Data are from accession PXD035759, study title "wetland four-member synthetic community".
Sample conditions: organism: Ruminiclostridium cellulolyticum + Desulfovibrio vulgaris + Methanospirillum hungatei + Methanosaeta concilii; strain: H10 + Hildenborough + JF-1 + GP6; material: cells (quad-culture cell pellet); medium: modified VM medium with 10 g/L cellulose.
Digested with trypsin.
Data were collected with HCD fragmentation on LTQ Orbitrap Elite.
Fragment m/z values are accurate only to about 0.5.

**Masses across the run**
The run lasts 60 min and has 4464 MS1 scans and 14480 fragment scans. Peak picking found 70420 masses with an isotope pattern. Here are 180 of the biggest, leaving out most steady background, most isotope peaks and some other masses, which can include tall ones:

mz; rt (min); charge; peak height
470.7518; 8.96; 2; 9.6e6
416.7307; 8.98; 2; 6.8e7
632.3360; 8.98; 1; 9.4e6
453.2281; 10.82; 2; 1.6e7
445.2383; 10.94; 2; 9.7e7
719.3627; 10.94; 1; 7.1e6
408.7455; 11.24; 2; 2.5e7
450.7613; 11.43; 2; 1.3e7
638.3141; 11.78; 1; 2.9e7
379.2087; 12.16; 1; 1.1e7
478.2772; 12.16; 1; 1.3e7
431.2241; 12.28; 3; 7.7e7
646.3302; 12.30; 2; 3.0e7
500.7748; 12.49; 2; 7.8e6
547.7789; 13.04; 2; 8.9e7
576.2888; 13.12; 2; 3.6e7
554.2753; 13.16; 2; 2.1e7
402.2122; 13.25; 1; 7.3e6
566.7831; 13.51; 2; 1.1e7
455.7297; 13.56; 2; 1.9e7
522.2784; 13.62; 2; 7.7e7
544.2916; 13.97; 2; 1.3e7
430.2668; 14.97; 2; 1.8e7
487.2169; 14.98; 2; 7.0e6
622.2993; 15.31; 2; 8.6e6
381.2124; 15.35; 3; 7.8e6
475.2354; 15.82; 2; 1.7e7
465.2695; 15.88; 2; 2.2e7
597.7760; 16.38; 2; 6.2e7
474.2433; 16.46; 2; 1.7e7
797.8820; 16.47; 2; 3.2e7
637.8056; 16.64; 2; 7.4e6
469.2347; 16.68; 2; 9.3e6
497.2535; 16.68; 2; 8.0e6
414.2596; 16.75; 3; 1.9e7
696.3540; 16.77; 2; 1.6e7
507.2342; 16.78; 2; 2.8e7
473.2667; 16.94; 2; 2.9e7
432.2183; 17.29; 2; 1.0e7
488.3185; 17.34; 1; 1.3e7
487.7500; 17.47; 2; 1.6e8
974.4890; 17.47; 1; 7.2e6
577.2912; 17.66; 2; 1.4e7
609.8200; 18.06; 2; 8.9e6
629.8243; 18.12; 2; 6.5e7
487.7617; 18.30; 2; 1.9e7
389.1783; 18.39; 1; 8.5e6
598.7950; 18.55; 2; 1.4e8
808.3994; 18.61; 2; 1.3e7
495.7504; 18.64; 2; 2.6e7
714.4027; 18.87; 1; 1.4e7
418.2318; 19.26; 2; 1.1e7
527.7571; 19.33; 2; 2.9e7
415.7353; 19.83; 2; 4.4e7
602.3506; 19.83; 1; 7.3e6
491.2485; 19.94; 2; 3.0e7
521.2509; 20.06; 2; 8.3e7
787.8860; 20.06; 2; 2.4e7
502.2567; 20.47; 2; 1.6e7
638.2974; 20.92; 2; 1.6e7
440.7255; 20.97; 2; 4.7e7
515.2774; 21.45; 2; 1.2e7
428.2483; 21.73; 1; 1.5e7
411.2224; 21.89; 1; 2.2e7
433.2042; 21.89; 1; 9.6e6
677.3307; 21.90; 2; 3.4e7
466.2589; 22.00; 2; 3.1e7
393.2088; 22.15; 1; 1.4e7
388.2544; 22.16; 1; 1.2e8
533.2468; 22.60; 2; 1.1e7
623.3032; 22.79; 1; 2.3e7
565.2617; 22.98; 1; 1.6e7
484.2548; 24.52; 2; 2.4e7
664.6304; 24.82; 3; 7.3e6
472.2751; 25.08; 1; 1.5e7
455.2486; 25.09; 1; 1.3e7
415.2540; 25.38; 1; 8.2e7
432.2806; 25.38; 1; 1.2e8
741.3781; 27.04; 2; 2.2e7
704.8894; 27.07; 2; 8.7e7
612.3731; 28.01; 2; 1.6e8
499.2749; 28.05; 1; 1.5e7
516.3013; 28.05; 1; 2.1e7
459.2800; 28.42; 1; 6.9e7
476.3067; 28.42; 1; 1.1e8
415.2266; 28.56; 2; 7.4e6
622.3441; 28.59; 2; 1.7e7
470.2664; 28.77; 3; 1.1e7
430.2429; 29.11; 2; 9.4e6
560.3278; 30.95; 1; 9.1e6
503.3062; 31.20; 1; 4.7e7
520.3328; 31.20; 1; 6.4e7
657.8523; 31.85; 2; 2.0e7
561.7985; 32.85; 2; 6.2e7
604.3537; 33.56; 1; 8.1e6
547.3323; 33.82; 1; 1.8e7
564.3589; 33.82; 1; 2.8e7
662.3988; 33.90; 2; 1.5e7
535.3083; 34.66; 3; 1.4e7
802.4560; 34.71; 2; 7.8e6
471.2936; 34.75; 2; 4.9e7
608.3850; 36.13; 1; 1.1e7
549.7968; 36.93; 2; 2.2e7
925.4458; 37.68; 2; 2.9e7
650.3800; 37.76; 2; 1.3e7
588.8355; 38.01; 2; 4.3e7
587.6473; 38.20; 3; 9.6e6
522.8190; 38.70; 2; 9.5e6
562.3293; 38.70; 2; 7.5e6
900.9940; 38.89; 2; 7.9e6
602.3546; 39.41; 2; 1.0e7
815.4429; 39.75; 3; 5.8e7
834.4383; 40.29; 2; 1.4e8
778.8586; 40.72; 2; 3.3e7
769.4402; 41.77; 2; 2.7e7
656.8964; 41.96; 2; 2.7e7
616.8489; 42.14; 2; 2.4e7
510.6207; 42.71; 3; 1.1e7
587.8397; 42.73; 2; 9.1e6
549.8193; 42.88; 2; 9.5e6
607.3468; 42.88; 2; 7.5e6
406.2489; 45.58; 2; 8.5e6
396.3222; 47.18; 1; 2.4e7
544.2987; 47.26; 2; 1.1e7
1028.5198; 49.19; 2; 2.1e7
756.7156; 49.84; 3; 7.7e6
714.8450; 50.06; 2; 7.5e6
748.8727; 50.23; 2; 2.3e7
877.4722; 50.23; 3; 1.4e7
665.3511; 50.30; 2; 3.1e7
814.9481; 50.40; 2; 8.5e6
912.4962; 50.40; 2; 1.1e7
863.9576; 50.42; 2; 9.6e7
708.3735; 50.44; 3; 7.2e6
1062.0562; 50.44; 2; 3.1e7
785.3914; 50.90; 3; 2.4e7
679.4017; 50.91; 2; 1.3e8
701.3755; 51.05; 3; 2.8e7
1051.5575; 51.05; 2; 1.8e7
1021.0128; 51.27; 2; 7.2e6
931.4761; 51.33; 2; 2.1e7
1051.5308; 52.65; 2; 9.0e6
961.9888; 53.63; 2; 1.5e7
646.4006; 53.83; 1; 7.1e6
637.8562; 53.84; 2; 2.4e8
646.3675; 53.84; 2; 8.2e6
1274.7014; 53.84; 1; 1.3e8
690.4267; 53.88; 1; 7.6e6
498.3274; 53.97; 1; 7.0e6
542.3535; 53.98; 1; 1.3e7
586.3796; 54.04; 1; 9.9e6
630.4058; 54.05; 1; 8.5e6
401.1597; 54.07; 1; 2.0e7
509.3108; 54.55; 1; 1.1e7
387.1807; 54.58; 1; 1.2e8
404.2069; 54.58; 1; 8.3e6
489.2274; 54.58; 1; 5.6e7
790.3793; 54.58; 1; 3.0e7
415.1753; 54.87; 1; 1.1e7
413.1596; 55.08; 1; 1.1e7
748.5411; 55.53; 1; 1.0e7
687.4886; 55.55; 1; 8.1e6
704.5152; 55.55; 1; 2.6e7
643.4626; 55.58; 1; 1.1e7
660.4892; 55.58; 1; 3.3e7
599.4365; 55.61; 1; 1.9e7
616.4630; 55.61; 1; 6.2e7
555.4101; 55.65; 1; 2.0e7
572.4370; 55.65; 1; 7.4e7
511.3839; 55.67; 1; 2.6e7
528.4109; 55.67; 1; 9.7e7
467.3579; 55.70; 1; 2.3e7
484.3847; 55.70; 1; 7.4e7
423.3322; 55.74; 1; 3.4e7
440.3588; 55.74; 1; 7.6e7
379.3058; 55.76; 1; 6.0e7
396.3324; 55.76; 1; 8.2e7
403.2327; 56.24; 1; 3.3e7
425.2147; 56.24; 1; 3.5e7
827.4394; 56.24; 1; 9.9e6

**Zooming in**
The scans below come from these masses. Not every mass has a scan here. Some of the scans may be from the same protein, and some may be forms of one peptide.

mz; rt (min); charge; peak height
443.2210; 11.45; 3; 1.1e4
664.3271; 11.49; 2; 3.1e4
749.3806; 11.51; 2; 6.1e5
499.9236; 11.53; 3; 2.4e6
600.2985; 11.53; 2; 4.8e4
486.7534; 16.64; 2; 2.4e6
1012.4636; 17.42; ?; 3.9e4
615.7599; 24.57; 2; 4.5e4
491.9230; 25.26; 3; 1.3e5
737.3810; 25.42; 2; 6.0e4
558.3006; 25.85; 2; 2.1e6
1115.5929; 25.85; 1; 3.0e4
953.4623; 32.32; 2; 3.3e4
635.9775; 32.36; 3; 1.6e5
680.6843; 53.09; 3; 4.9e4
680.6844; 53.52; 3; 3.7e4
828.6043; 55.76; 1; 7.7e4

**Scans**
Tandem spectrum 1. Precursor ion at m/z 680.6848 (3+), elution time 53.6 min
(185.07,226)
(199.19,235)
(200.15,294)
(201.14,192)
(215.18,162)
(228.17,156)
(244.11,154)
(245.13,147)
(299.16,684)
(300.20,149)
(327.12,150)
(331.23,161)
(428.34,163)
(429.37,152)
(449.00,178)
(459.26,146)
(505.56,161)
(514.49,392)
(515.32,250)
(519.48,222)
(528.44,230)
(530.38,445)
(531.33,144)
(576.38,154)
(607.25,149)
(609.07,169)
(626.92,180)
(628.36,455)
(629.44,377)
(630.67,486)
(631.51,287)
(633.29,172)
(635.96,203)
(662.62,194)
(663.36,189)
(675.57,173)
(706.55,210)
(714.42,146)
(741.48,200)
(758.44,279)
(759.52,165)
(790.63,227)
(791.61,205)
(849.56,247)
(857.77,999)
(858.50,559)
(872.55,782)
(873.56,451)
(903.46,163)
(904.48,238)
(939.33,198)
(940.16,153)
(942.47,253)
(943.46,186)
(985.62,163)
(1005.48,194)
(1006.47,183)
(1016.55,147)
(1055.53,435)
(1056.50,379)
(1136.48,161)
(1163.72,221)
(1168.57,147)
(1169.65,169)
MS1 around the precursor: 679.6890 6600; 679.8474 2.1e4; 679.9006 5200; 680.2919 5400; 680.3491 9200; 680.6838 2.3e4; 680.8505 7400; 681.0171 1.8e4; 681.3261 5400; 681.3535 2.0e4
Ions assigned:
ion	m/z
a_2	299.16
b_2	327.12
y_3	331.23
y_4	459.26
b_8-H2O^2	519.48
b_8^2	528.44
y_5	530.38
y_5 13C	531.33
y_6	629.44
b_11^2	706.55
y_7-NH3	741.48
y_7	758.44
y_7 13C	759.52
y_15^2	857.77
y_8	872.55
y_8 13C	873.56
y_16^2	939.33
b_7	942.47
b_7 13C	943.46
y_9	985.62
b_8	1055.53
b_9	1168.57
Suggested sequence: YYTDRENLLNEVAQALK
Chance of being right: 0.99
Source protein: Alanine--tRNA ligase (alaS, B8I408)

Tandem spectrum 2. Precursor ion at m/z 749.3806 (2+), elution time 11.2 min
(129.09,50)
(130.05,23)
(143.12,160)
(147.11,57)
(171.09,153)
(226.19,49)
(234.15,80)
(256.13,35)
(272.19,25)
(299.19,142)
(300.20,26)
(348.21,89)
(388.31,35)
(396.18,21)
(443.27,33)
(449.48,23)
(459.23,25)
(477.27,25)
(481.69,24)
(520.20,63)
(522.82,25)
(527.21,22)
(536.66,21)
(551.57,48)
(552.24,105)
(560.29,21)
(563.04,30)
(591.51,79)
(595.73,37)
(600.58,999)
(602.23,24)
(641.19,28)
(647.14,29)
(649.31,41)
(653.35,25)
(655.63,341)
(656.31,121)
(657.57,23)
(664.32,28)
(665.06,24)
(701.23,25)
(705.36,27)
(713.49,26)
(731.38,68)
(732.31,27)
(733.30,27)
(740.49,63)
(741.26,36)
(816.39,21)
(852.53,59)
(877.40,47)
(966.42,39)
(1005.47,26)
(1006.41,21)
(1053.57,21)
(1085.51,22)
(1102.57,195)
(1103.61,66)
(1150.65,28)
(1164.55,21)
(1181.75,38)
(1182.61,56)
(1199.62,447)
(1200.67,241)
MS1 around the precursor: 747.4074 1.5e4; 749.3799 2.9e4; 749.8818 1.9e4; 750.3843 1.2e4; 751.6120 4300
Ions assigned:
ion	m/z
y_1-H2O	129.09
a_2	143.12
y_1	147.11
b_2	171.09
y_2	234.15
b_3	299.19
y_3	348.21
b_4	396.18
y_5	520.20
y_10^2	552.24
y_11^2	600.58
y_6	649.31
y_12-H2O^2	655.63
y_12^2	664.32
y_7-NH3	731.38
y_7-NH3 13C	732.31
p-H2O^2	740.49
y_8	877.40
y_9	1005.47
y_9 13C	1006.41
y_10-NH3	1085.51
y_10	1102.57
y_10 13C	1103.61
b_11	1150.65
y_11-NH3	1182.61
y_11	1199.62
y_11 13C	1200.67
Suggested sequence: AVQPPKEVEGDNSK
Chance of being right: 0.99
Source protein: 4Fe-4S ferredoxin iron-sulfur binding domain protein (Ccel_3366, B8I1M0)

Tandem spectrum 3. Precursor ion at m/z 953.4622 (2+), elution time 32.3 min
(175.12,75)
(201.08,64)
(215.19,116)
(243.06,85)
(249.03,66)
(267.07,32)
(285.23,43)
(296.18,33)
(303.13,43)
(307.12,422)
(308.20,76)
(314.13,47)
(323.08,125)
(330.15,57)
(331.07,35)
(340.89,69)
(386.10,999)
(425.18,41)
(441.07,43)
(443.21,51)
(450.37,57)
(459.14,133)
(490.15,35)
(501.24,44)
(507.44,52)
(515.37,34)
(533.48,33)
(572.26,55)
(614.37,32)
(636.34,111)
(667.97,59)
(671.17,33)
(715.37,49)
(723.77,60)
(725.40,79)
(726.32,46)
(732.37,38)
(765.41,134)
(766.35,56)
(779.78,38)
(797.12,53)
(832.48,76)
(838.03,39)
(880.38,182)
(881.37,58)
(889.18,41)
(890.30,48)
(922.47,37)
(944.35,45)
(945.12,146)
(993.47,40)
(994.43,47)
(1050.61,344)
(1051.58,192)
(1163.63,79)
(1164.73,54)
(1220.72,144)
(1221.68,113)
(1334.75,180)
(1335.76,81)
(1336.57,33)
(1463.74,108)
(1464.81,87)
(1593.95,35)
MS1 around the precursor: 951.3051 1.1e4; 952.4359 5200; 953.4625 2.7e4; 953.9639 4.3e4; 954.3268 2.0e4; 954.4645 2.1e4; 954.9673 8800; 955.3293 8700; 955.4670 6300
Ions assigned:
ion	m/z
y_1	175.12
a_2	215.19
b_2	243.06
y_2-H2O	285.23
b_3-H2O	296.18
y_2	303.13
b_3	314.13
b_4-H2O	425.18
b_4	443.21
y_3	450.37
y_4	507.44
b_5	572.26
y_5	636.34
y_12^2	667.97
a_7	715.37
b_7-H2O	725.40
y_13^2	732.37
y_6	765.41
y_6 13C	766.35
y_14^2	797.12
y_15^2	832.48
y_7	880.38
y_7 13C	881.37
y_16^2	889.18
y_8	993.47
y_9	1050.61
y_9 13C	1051.58
y_10	1163.63
y_10 13C	1164.73
y_11	1220.72
y_11 13C	1221.68
y_12	1334.75
y_12 13C	1335.76
y_13	1463.74
y_13 13C	1464.81
Suggested sequence: EIAEENGLGIDEEGFKR
Chance of being right: 0.99
Source protein: Alanine--tRNA ligase (alaS, B8I408)

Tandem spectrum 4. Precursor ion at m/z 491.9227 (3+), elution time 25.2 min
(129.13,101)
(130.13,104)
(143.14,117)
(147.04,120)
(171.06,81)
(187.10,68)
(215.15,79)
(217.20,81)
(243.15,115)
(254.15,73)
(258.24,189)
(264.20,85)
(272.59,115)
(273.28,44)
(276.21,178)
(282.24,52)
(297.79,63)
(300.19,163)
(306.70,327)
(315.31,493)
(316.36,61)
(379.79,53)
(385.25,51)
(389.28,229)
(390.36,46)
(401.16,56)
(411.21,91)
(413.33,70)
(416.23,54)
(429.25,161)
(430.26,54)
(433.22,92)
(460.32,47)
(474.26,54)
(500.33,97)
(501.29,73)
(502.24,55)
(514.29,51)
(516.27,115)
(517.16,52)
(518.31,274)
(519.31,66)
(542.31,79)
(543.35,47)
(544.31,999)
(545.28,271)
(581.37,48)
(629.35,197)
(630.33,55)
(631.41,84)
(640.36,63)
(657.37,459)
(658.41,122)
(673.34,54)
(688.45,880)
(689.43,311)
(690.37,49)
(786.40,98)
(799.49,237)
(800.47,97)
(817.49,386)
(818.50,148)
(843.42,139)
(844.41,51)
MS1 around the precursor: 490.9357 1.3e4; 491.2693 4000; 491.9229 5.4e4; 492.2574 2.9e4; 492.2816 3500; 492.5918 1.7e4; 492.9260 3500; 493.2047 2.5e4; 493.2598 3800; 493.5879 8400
Ions assigned:
ion	m/z
y_1-H2O	129.13
y_1-NH3	130.13
y_1	147.04
y_2-H2O	258.24
b_5^2	272.59
y_2	276.21
y_3	389.28
y_3 13C	390.36
b_4	416.23
y_4-H2O	500.33
a_5	516.27
y_4	518.31
y_4 13C	519.31
b_5	544.31
b_5 13C	545.28
y_5	631.41
b_6-NH3	640.36
b_6	657.37
b_6 13C	658.41
y_6	688.45
y_6 13C	689.43
b_7	786.40
y_7-H2O	799.49
y_7-H2O 13C	800.47
y_7	817.49
y_7 13C	818.50
b_8	843.42
b_8 13C	844.41
Suggested sequence: DSRGQIEGIEIEK
Chance of being right: 0.99
Source protein: 4Fe-4S ferredoxin iron-sulfur binding domain protein (Ccel_3366, B8I1M0)

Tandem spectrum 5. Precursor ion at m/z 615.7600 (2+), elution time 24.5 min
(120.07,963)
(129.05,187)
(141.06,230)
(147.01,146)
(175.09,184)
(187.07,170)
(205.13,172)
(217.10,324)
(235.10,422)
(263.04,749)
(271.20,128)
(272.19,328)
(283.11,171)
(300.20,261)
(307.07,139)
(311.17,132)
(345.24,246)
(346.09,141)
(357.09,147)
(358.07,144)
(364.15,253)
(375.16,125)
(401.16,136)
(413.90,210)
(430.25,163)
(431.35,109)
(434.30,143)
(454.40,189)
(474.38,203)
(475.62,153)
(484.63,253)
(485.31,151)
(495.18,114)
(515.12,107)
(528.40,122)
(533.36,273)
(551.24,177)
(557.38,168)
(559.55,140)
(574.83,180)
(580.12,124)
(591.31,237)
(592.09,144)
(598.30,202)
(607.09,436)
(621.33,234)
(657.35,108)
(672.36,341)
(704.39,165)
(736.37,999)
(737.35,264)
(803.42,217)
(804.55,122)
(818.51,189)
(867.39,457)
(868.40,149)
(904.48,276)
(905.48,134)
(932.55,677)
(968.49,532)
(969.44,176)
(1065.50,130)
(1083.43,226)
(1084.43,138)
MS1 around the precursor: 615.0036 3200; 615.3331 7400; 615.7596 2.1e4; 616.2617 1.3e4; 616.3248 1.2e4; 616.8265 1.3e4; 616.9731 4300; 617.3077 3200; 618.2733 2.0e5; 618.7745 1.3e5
Ions assigned:
ion	m/z
y_1	175.09
a_2	235.10
b_2	263.04
y_2-NH3	271.20
y_5^2	311.17
y_3	345.24
b_3	364.15
y_7^2	434.30
y_4	474.38
b_4	495.18
p-H2O^2	607.09
y_5	621.33
y_6	736.37
y_6 13C	737.35
y_7	867.39
y_7 13C	868.40
y_8	968.49
y_8 13C	969.44
y_9-H2O	1065.50
y_9	1083.43
y_9 13C	1084.43
Suggested sequence: FDTMDM(ox)EGLR
Chance of being right: 0.99
Source protein: Alanine--tRNA ligase (alaS, B8I408)

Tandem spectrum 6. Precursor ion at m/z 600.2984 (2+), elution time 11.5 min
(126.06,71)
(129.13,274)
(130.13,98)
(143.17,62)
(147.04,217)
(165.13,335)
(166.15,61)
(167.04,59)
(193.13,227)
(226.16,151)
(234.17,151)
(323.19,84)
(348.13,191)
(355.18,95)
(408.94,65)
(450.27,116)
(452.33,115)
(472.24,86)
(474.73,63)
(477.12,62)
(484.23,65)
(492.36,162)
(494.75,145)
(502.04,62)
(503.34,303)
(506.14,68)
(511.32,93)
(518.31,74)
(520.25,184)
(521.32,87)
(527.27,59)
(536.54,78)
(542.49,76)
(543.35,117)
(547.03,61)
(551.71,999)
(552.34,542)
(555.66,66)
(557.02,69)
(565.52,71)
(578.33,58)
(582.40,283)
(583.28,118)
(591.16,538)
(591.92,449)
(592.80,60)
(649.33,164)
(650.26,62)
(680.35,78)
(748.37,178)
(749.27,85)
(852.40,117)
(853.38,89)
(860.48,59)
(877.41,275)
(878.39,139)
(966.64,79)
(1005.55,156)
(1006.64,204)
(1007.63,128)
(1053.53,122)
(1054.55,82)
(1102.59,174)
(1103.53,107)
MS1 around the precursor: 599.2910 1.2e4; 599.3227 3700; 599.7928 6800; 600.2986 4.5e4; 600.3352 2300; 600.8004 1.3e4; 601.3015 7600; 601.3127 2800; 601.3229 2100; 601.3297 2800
Relative to scan 2, this peptide measures about 298.16 Da lighter. The two peak together, so the shorter may have broken off the longer in the ion source. Shared peaks include scan 2's y_1, y_2, y_3, y_5, y_6, y_8, y_9 and y_10. Moved by the same mass: that scan's b_11 to 852.40 (b_8 here).
Ions assigned:
ion	m/z
y_1-H2O	129.13
y_1	147.04
y_2	234.17
b_3	323.19
y_3	348.13
b_4	452.33
y_9^2	503.34
y_5	520.25
y_5 13C	521.32
b_10^2	527.27
y_10^2	551.71
p-H2O^2	591.16
y_6	649.33
y_6 13C	650.26
b_6	680.35
y_7	748.37
y_7 13C	749.27
b_8	852.40
y_8-NH3	860.48
y_8	877.41
y_8 13C	878.39
b_9	966.64
y_9	1005.55
b_10	1053.53
b_10 13C	1054.55
y_10	1102.59
y_10 13C	1103.53
Suggested sequence: PPKEVEGDNSK
Chance of being right: 0.99
Source protein: 4Fe-4S ferredoxin iron-sulfur binding domain protein (Ccel_3366, B8I1M0)

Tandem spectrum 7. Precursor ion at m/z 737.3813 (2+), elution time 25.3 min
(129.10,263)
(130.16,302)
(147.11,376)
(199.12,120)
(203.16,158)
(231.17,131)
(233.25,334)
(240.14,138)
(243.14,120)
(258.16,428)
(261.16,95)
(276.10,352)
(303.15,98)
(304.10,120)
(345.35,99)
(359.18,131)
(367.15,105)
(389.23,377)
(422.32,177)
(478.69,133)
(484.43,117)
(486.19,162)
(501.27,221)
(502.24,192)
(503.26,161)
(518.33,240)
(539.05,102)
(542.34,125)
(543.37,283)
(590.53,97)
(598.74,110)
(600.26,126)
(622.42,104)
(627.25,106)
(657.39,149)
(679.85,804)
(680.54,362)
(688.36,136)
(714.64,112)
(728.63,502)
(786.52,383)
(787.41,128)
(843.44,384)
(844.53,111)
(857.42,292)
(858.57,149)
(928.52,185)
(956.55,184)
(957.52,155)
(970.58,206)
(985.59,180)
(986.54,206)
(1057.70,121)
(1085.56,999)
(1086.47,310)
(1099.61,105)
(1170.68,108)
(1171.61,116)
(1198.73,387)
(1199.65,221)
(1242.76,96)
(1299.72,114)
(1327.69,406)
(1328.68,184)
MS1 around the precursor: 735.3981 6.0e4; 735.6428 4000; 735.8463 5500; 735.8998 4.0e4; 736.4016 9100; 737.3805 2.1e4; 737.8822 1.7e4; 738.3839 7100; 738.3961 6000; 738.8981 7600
The same neutral mass as scan 4, in a different charge state and at about the same time. Shared peaks include scan 4's b_6, b_7, b_8, y_1, y_2, y_3, y_4 and y_6.
Ions assigned:
ion	m/z
y_1-H2O	129.10
y_1-NH3	130.16
y_1	147.11
b_2	203.16
y_2-H2O	258.16
y_2	276.10
b_3	359.18
y_3	389.23
b_8^2	422.32
y_4-NH3	501.27
y_4	518.33
b_10^2	543.37
b_6	657.39
y_12^2	679.85
y_6	688.36
p-H2O^2	728.63
b_7	786.52
b_7 13C	787.41
b_8	843.44
b_8 13C	844.53
a_9	928.52
b_9	956.55
b_10	1085.56
b_10 13C	1086.47
a_11	1170.68
b_11	1198.73
b_11 13C	1199.65
a_12	1299.72
b_12	1327.69
b_12 13C	1328.68
Suggested sequence: DSRGQIEGIEIEK
Chance of being right: 0.99
Source protein: 4Fe-4S ferredoxin iron-sulfur binding domain protein (Ccel_3366, B8I1M0)

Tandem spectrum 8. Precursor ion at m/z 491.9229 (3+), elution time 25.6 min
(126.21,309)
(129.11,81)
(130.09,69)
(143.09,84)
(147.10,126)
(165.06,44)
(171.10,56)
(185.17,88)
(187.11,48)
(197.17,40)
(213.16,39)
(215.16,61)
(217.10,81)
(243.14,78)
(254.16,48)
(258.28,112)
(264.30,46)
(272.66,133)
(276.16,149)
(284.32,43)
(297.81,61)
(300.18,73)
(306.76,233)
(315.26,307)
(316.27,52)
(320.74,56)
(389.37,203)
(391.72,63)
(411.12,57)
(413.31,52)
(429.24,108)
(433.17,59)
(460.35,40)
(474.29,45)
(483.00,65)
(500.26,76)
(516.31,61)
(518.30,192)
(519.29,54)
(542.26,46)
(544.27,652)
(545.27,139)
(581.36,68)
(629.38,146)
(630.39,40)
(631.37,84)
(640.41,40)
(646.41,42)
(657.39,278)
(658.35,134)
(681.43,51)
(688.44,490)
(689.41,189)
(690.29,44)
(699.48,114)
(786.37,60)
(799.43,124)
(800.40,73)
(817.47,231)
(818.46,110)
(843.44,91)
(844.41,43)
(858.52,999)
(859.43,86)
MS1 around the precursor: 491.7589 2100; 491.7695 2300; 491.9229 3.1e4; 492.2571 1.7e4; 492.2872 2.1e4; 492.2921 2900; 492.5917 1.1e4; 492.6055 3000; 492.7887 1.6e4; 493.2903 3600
Same precursor as scan 4 and at about the same time. The peaks in common include scan 4's b_8, y_1, y_2, y_3, y_4, y_5, y_6 and y_7.
Ions assigned:
ion	m/z
y_1-H2O	129.11
y_1	147.10
b_2-H2O	185.17
y_2-H2O	258.28
b_5^2	272.66
y_2	276.16
y_3	389.37
y_4-H2O	500.26
a_5	516.31
y_4	518.30
y_4 13C	519.29
b_5	544.27
b_5 13C	545.27
y_5	631.37
b_6	657.39
b_6 13C	658.35
y_6	688.44
y_6 13C	689.41
b_7	786.37
y_7-H2O	799.43
y_7	817.47
y_7 13C	818.46
b_8	843.44
b_8 13C	844.41
Suggested sequence: DSRGQIEGIEIEK
Chance of being right: 0.99
Source protein: 4Fe-4S ferredoxin iron-sulfur binding domain protein (Ccel_3366, B8I1M0)

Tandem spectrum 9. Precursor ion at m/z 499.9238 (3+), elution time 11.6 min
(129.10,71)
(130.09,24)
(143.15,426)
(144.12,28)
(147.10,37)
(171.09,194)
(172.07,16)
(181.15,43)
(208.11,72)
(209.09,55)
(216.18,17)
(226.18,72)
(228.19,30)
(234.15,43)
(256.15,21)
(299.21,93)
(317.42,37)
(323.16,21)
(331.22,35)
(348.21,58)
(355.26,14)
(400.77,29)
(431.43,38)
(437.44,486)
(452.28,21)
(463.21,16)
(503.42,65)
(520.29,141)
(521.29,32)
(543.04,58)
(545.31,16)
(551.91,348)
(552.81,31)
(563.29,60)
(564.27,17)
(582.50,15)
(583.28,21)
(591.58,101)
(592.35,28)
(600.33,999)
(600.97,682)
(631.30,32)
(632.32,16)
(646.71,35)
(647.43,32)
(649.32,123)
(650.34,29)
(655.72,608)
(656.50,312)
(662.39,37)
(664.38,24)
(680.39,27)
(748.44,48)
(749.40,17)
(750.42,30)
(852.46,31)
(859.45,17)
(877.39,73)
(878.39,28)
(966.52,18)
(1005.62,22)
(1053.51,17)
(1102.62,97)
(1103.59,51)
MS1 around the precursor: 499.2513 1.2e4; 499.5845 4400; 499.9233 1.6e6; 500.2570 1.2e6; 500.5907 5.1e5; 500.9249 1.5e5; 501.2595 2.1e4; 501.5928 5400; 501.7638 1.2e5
The same neutral mass as scan 2, at another charge and at about the same time. The peaks in common include that scan's y_5, y_6, y_8, y_9, y_10, y_10^2, y_11^2 and y_12^2.
Ions assigned:
ion	m/z
y_1-H2O	129.10
a_2	143.15
y_1	147.10
b_2	171.09
y_2	234.15
b_3	299.21
y_3-NH3	331.22
y_3	348.21
y_4	463.21
y_9^2	503.42
y_5	520.29
y_5 13C	521.29
y_10^2	551.91
y_11-H2O^2	591.58
y_11^2	600.33
y_6-H2O	631.30
y_6-H2O 13C	632.32
y_6	649.32
y_6 13C	650.34
y_12^2	664.38
y_7	748.44
y_7 13C	749.40
b_7	750.42
y_8	877.39
y_8 13C	878.39
y_9	1005.62
y_10	1102.62
y_10 13C	1103.59
Suggested sequence: AVQPPKEVEGDNSK
Chance of being right: 0.99
Source protein: 4Fe-4S ferredoxin iron-sulfur binding domain protein (Ccel_3366, B8I1M0)

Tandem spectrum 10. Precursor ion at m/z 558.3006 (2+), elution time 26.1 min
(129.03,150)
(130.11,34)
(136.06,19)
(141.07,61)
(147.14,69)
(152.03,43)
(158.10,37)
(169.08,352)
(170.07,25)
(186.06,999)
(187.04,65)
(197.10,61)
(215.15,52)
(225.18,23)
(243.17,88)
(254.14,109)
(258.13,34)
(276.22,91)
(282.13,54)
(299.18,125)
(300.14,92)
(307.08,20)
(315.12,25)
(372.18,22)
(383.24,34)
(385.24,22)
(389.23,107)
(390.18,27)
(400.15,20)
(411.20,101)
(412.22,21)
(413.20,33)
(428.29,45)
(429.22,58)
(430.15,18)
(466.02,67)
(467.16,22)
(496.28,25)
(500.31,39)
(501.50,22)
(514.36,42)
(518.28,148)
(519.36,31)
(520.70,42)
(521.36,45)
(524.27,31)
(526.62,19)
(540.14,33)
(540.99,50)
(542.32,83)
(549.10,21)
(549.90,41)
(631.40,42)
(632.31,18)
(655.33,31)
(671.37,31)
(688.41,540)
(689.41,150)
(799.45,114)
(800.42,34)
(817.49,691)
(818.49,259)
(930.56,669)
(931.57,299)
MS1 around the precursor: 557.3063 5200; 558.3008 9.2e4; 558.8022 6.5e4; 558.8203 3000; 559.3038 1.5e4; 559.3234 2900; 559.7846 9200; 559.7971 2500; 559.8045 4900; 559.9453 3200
Against scan 4, this peptide measures about 358.16 Da lighter. The peaks in common include scan 4's y_1, y_2, y_3, y_4, y_5, y_6 and y_7. Shifted by that mass: that scan's b_5 to 186.06 (b_2 here), b_6 to 299.18 (b_3 here), b_7 to 428.29 (b_4 here).
Ions assigned:
ion	m/z
y_1-H2O	129.03
y_1	147.14
a_2	158.10
b_2-NH3	169.08
b_2	186.06
y_2-H2O	258.13
y_2	276.22
b_3-NH3	282.13
b_3	299.18
y_3-NH3	372.18
y_3	389.23
y_3 13C	390.18
b_4-NH3	411.20
b_4-NH3 13C	412.22
b_4	428.29
y_4-H2O	500.31
y_4	518.28
y_4 13C	519.36
y_5	631.40
y_5 13C	632.31
y_6-NH3	671.37
y_6	688.41
y_6 13C	689.41
y_7-H2O	799.45
y_7	817.49
y_7 13C	818.49
y_8	930.56
y_8 13C	931.57
Suggested sequence: GQIEGIEIEK
Chance of being right: 0.99
Source protein: 4Fe-4S ferredoxin iron-sulfur binding domain protein (Ccel_3366, B8I1M0)

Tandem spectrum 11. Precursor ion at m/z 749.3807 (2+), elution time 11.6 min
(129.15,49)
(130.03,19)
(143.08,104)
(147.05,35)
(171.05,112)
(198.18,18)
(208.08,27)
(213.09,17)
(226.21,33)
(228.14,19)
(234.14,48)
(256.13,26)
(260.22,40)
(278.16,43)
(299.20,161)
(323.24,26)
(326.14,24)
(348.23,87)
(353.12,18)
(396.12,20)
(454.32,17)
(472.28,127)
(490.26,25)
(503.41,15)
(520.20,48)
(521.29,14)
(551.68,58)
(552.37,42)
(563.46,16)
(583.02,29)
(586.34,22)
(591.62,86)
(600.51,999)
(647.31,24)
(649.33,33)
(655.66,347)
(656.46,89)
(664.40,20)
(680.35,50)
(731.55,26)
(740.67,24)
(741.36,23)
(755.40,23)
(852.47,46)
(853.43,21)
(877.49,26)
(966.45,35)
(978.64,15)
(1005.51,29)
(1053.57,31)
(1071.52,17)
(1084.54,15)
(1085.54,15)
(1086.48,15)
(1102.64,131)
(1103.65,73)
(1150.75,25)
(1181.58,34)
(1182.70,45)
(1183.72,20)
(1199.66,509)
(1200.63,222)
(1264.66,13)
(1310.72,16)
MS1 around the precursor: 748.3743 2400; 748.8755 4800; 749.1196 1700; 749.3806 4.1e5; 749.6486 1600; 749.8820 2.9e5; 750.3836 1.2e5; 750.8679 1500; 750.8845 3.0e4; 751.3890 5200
Same precursor as scan 2 and at about the same time. Shared peaks include that scan's y_3, y_5, y_6, y_8, y_9, y_10, y_11 and y_11^2.
Ions assigned:
ion	m/z
y_1-H2O	129.15
a_2	143.08
y_1	147.05
b_2	171.05
y_2	234.14
b_3	299.20
y_3	348.23
b_4	396.12
y_5	520.20
y_5 13C	521.29
y_11-H2O^2	591.62
y_11^2	600.51
y_6	649.33
y_12-H2O^2	655.66
y_8	877.49
b_9	978.64
y_9	1005.51
y_10	1102.64
y_10 13C	1103.65
b_11	1150.75
y_11-H2O	1181.58
y_11-NH3	1182.70
y_11-NH3 13C	1183.72
y_11	1199.66
y_11 13C	1200.63
b_12	1264.66
Suggested sequence: AVQPPKEVEGDNSK
Chance of being right: 0.99
Source protein: 4Fe-4S ferredoxin iron-sulfur binding domain protein (Ccel_3366, B8I1M0)

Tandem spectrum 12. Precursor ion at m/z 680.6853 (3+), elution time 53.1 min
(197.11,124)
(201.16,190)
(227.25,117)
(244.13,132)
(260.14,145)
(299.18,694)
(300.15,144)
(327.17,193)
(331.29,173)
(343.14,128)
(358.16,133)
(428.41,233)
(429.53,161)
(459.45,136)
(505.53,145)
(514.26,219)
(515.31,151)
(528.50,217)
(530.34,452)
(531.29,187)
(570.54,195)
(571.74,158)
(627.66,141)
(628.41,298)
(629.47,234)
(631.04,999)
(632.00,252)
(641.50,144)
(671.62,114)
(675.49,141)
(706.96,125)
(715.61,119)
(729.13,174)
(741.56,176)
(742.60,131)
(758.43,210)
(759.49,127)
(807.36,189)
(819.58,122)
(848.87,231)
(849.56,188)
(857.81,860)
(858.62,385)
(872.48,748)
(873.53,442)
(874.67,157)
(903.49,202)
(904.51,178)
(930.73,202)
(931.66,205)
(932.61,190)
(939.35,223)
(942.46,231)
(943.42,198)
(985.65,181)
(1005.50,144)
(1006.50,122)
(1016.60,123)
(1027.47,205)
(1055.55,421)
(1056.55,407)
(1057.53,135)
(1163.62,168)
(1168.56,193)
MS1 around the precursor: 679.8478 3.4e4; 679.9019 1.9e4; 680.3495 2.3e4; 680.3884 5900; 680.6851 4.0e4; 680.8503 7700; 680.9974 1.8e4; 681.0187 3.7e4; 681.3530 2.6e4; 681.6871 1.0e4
Same precursor as scan 1. The peaks in common include that scan's y_4, y_5, y_6, y_7, y_8, y_9, y_15^2 and y_16^2.
Ions assigned:
ion	m/z
y_2	260.14
a_2	299.18
b_2	327.17
y_3	331.29
y_4	459.45
b_8^2	528.50
y_5	530.34
y_5 13C	531.29
y_6	629.47
y_12^2	671.62
y_7	758.43
y_7 13C	759.49
y_15^2	857.81
y_8	872.48
y_8 13C	873.53
y_16^2	939.35
b_7	942.46
y_9	985.65
b_8	1055.55
b_9	1168.56
Suggested sequence: YYTDRENLLNEVAQALK
Chance of being right: 0.99
Source protein: Alanine--tRNA ligase (alaS, B8I408)

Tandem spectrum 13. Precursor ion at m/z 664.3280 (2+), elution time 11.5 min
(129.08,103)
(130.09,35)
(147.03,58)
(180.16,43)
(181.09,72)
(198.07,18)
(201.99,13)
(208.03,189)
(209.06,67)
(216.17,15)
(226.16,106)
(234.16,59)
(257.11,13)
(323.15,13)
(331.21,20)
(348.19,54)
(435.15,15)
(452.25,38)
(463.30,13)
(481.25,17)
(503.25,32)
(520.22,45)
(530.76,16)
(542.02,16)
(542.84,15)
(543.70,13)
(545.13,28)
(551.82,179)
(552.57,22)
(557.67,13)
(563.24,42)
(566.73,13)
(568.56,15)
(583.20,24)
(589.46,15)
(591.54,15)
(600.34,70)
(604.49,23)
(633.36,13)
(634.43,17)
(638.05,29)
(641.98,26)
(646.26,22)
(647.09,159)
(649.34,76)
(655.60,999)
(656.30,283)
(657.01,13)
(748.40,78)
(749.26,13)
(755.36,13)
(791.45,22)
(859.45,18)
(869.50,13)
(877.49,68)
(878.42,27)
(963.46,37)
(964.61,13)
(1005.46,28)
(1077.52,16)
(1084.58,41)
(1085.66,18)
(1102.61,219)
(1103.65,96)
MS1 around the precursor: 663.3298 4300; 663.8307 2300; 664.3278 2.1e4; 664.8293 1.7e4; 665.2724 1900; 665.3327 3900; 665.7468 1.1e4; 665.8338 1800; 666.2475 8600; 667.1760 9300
Relative to scan 6, this peptide measures about 128.06 Da heavier. The two peak together, so the shorter may have broken off the longer in the ion source. Shared peaks include scan 6's y_3, y_5, y_6, y_7, y_8, y_9, y_10 and y_10^2.
Ions assigned:
ion	m/z
y_1-H2O	129.08
y_1	147.03
b_2-H2O	208.03
b_2	226.16
y_2	234.16
y_3-NH3	331.21
y_3	348.19
y_4	463.30
y_5	520.22
y_10^2	551.82
b_5-NH3	563.24
y_11^2	600.34
y_6	649.34
p-H2O^2	655.60
p-NH3^2	656.30
y_7	748.40
y_7 13C	749.26
b_7-NH3	791.45
y_8	877.49
y_8 13C	878.42
b_9-NH3	963.46
b_9-NH3 13C	964.61
y_9	1005.46
y_10-H2O	1084.58
y_10-H2O 13C	1085.66
y_10	1102.61
y_10 13C	1103.65
Suggested sequence: QPPKEVEGDNSK
Chance of being right: 0.99
Source protein: 4Fe-4S ferredoxin iron-sulfur binding domain protein (Ccel_3366, B8I1M0)

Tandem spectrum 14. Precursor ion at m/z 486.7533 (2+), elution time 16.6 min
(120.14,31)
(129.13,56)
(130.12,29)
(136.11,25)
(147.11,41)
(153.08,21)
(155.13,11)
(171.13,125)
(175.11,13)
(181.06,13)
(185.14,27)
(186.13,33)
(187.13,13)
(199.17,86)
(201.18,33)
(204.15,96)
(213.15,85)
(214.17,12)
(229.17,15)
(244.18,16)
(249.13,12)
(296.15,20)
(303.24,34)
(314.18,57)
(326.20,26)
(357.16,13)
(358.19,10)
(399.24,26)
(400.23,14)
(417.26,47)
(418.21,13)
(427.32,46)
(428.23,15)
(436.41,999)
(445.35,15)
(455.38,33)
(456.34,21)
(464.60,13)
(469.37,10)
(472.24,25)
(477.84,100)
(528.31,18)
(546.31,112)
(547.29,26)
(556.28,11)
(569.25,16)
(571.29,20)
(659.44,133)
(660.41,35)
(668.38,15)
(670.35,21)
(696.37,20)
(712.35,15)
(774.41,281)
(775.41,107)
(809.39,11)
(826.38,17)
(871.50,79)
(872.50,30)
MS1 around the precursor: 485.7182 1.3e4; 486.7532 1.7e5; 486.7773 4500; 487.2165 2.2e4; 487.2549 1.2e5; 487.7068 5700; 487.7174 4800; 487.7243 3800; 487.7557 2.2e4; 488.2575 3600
Ions assigned:
ion	m/z
y_1-H2O	129.13
y_1	147.11
a_2	171.13
y_2-H2O	186.13
b_2	199.17
y_2	204.15
y_3	303.24
b_3	314.18
y_4	417.26
y_4 13C	418.21
b_4	427.32
b_4 13C	428.23
y_8^2	436.41
p-H2O^2	477.84
y_5	546.31
y_5 13C	547.29
y_6	659.44
y_6 13C	660.41
b_6	670.35
y_7	774.41
y_7 13C	775.41
y_8	871.50
y_8 13C	872.50
Suggested sequence: TPDIENVGK
Chance of being right: 0.99
Source protein: Alanine--tRNA ligase (alaS, B8I408)

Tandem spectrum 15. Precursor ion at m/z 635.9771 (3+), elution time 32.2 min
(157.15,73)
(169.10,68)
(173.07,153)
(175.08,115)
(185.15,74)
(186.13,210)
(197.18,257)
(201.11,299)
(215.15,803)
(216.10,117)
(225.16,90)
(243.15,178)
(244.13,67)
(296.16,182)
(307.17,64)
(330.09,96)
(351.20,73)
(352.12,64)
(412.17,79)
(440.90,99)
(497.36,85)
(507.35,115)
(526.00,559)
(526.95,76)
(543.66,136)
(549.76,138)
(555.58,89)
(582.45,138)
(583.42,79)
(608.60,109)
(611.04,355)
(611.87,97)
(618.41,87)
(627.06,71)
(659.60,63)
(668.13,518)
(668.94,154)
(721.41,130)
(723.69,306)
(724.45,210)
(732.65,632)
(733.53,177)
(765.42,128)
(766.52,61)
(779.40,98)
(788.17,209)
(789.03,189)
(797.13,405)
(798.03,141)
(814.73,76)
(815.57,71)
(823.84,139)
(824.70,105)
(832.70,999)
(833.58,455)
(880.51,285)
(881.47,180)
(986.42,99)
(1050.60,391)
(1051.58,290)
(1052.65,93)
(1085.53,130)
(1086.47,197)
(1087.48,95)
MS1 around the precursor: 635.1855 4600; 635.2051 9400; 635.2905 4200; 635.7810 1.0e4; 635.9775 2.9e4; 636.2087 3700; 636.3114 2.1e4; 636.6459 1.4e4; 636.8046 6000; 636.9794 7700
Same neutral mass as scan 3, at another charge and at about the same time. Shared peaks include scan 3's y_4, y_6, y_7, y_9, y_12^2, y_13^2, y_14^2 and y_15^2.
Ions assigned:
ion	m/z
y_1-H2O	157.15
y_1	175.08
a_2	215.15
b_2-H2O	225.16
b_2	243.15
b_3-H2O	296.16
y_9^3	351.20
y_7^2	440.90
y_8^2	497.36
y_4	507.35
y_9^2	526.00
y_15^3	555.58
y_10^2	582.45
y_11^2	611.04
y_5-H2O	618.41
b_12-H2O^2	627.06
y_12^2	668.13
y_13^2	732.65
y_6	765.42
y_6 13C	766.52
y_14^2	797.13
y_15^2	832.70
y_7	880.51
y_7 13C	881.47
y_9	1050.60
y_9 13C	1051.58
Suggested sequence: EIAEENGLGIDEEGFKR
Chance of being right: 0.99
Source protein: Alanine--tRNA ligase (alaS, B8I408)

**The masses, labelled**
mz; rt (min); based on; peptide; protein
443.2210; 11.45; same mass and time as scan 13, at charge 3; QPPKEVEGDNSK; 4Fe-4S ferredoxin iron-sulfur binding domain protein (B8I1M0)
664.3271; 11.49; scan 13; QPPKEVEGDNSK; 4Fe-4S ferredoxin iron-sulfur binding domain protein (B8I1M0)
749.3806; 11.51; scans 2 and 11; AVQPPKEVEGDNSK; 4Fe-4S ferredoxin iron-sulfur binding domain protein (B8I1M0)
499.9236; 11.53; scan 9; AVQPPKEVEGDNSK; 4Fe-4S ferredoxin iron-sulfur binding domain protein (B8I1M0)
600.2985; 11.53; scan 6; PPKEVEGDNSK; 4Fe-4S ferredoxin iron-sulfur binding domain protein (B8I1M0)
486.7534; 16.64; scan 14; TPDIENVGK; alaS
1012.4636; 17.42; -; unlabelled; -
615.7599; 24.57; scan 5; FDTMDM(ox)EGLR; alaS
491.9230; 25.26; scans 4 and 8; DSRGQIEGIEIEK; 4Fe-4S ferredoxin iron-sulfur binding domain protein (B8I1M0)
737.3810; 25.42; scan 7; DSRGQIEGIEIEK; 4Fe-4S ferredoxin iron-sulfur binding domain protein (B8I1M0)
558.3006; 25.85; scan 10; GQIEGIEIEK; 4Fe-4S ferredoxin iron-sulfur binding domain protein (B8I1M0)
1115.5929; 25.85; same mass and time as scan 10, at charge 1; GQIEGIEIEK; 4Fe-4S ferredoxin iron-sulfur binding domain protein (B8I1M0)
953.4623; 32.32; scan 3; EIAEENGLGIDEEGFKR; alaS
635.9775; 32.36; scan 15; EIAEENGLGIDEEGFKR; alaS
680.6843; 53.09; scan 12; YYTDRENLLNEVAQALK; alaS
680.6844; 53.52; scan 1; YYTDRENLLNEVAQALK; alaS
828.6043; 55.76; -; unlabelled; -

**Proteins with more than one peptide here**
- Scans 1, 3, 5, 12, 14 and 15: 4 peptides of Alanine--tRNA ligase (alaS, B8I408). These scans cover residues 72-80, 406-422, 708-724 and 780-789 of its 879 residues.
- Scans 2, 4, 6, 7, 8, 9, 10, 11 and 13: 5 peptides of 4Fe-4S ferredoxin iron-sulfur binding domain protein (Ccel_3366, B8I1M0). These scans cover residues 31-43 and 108-121 of its 124 residues.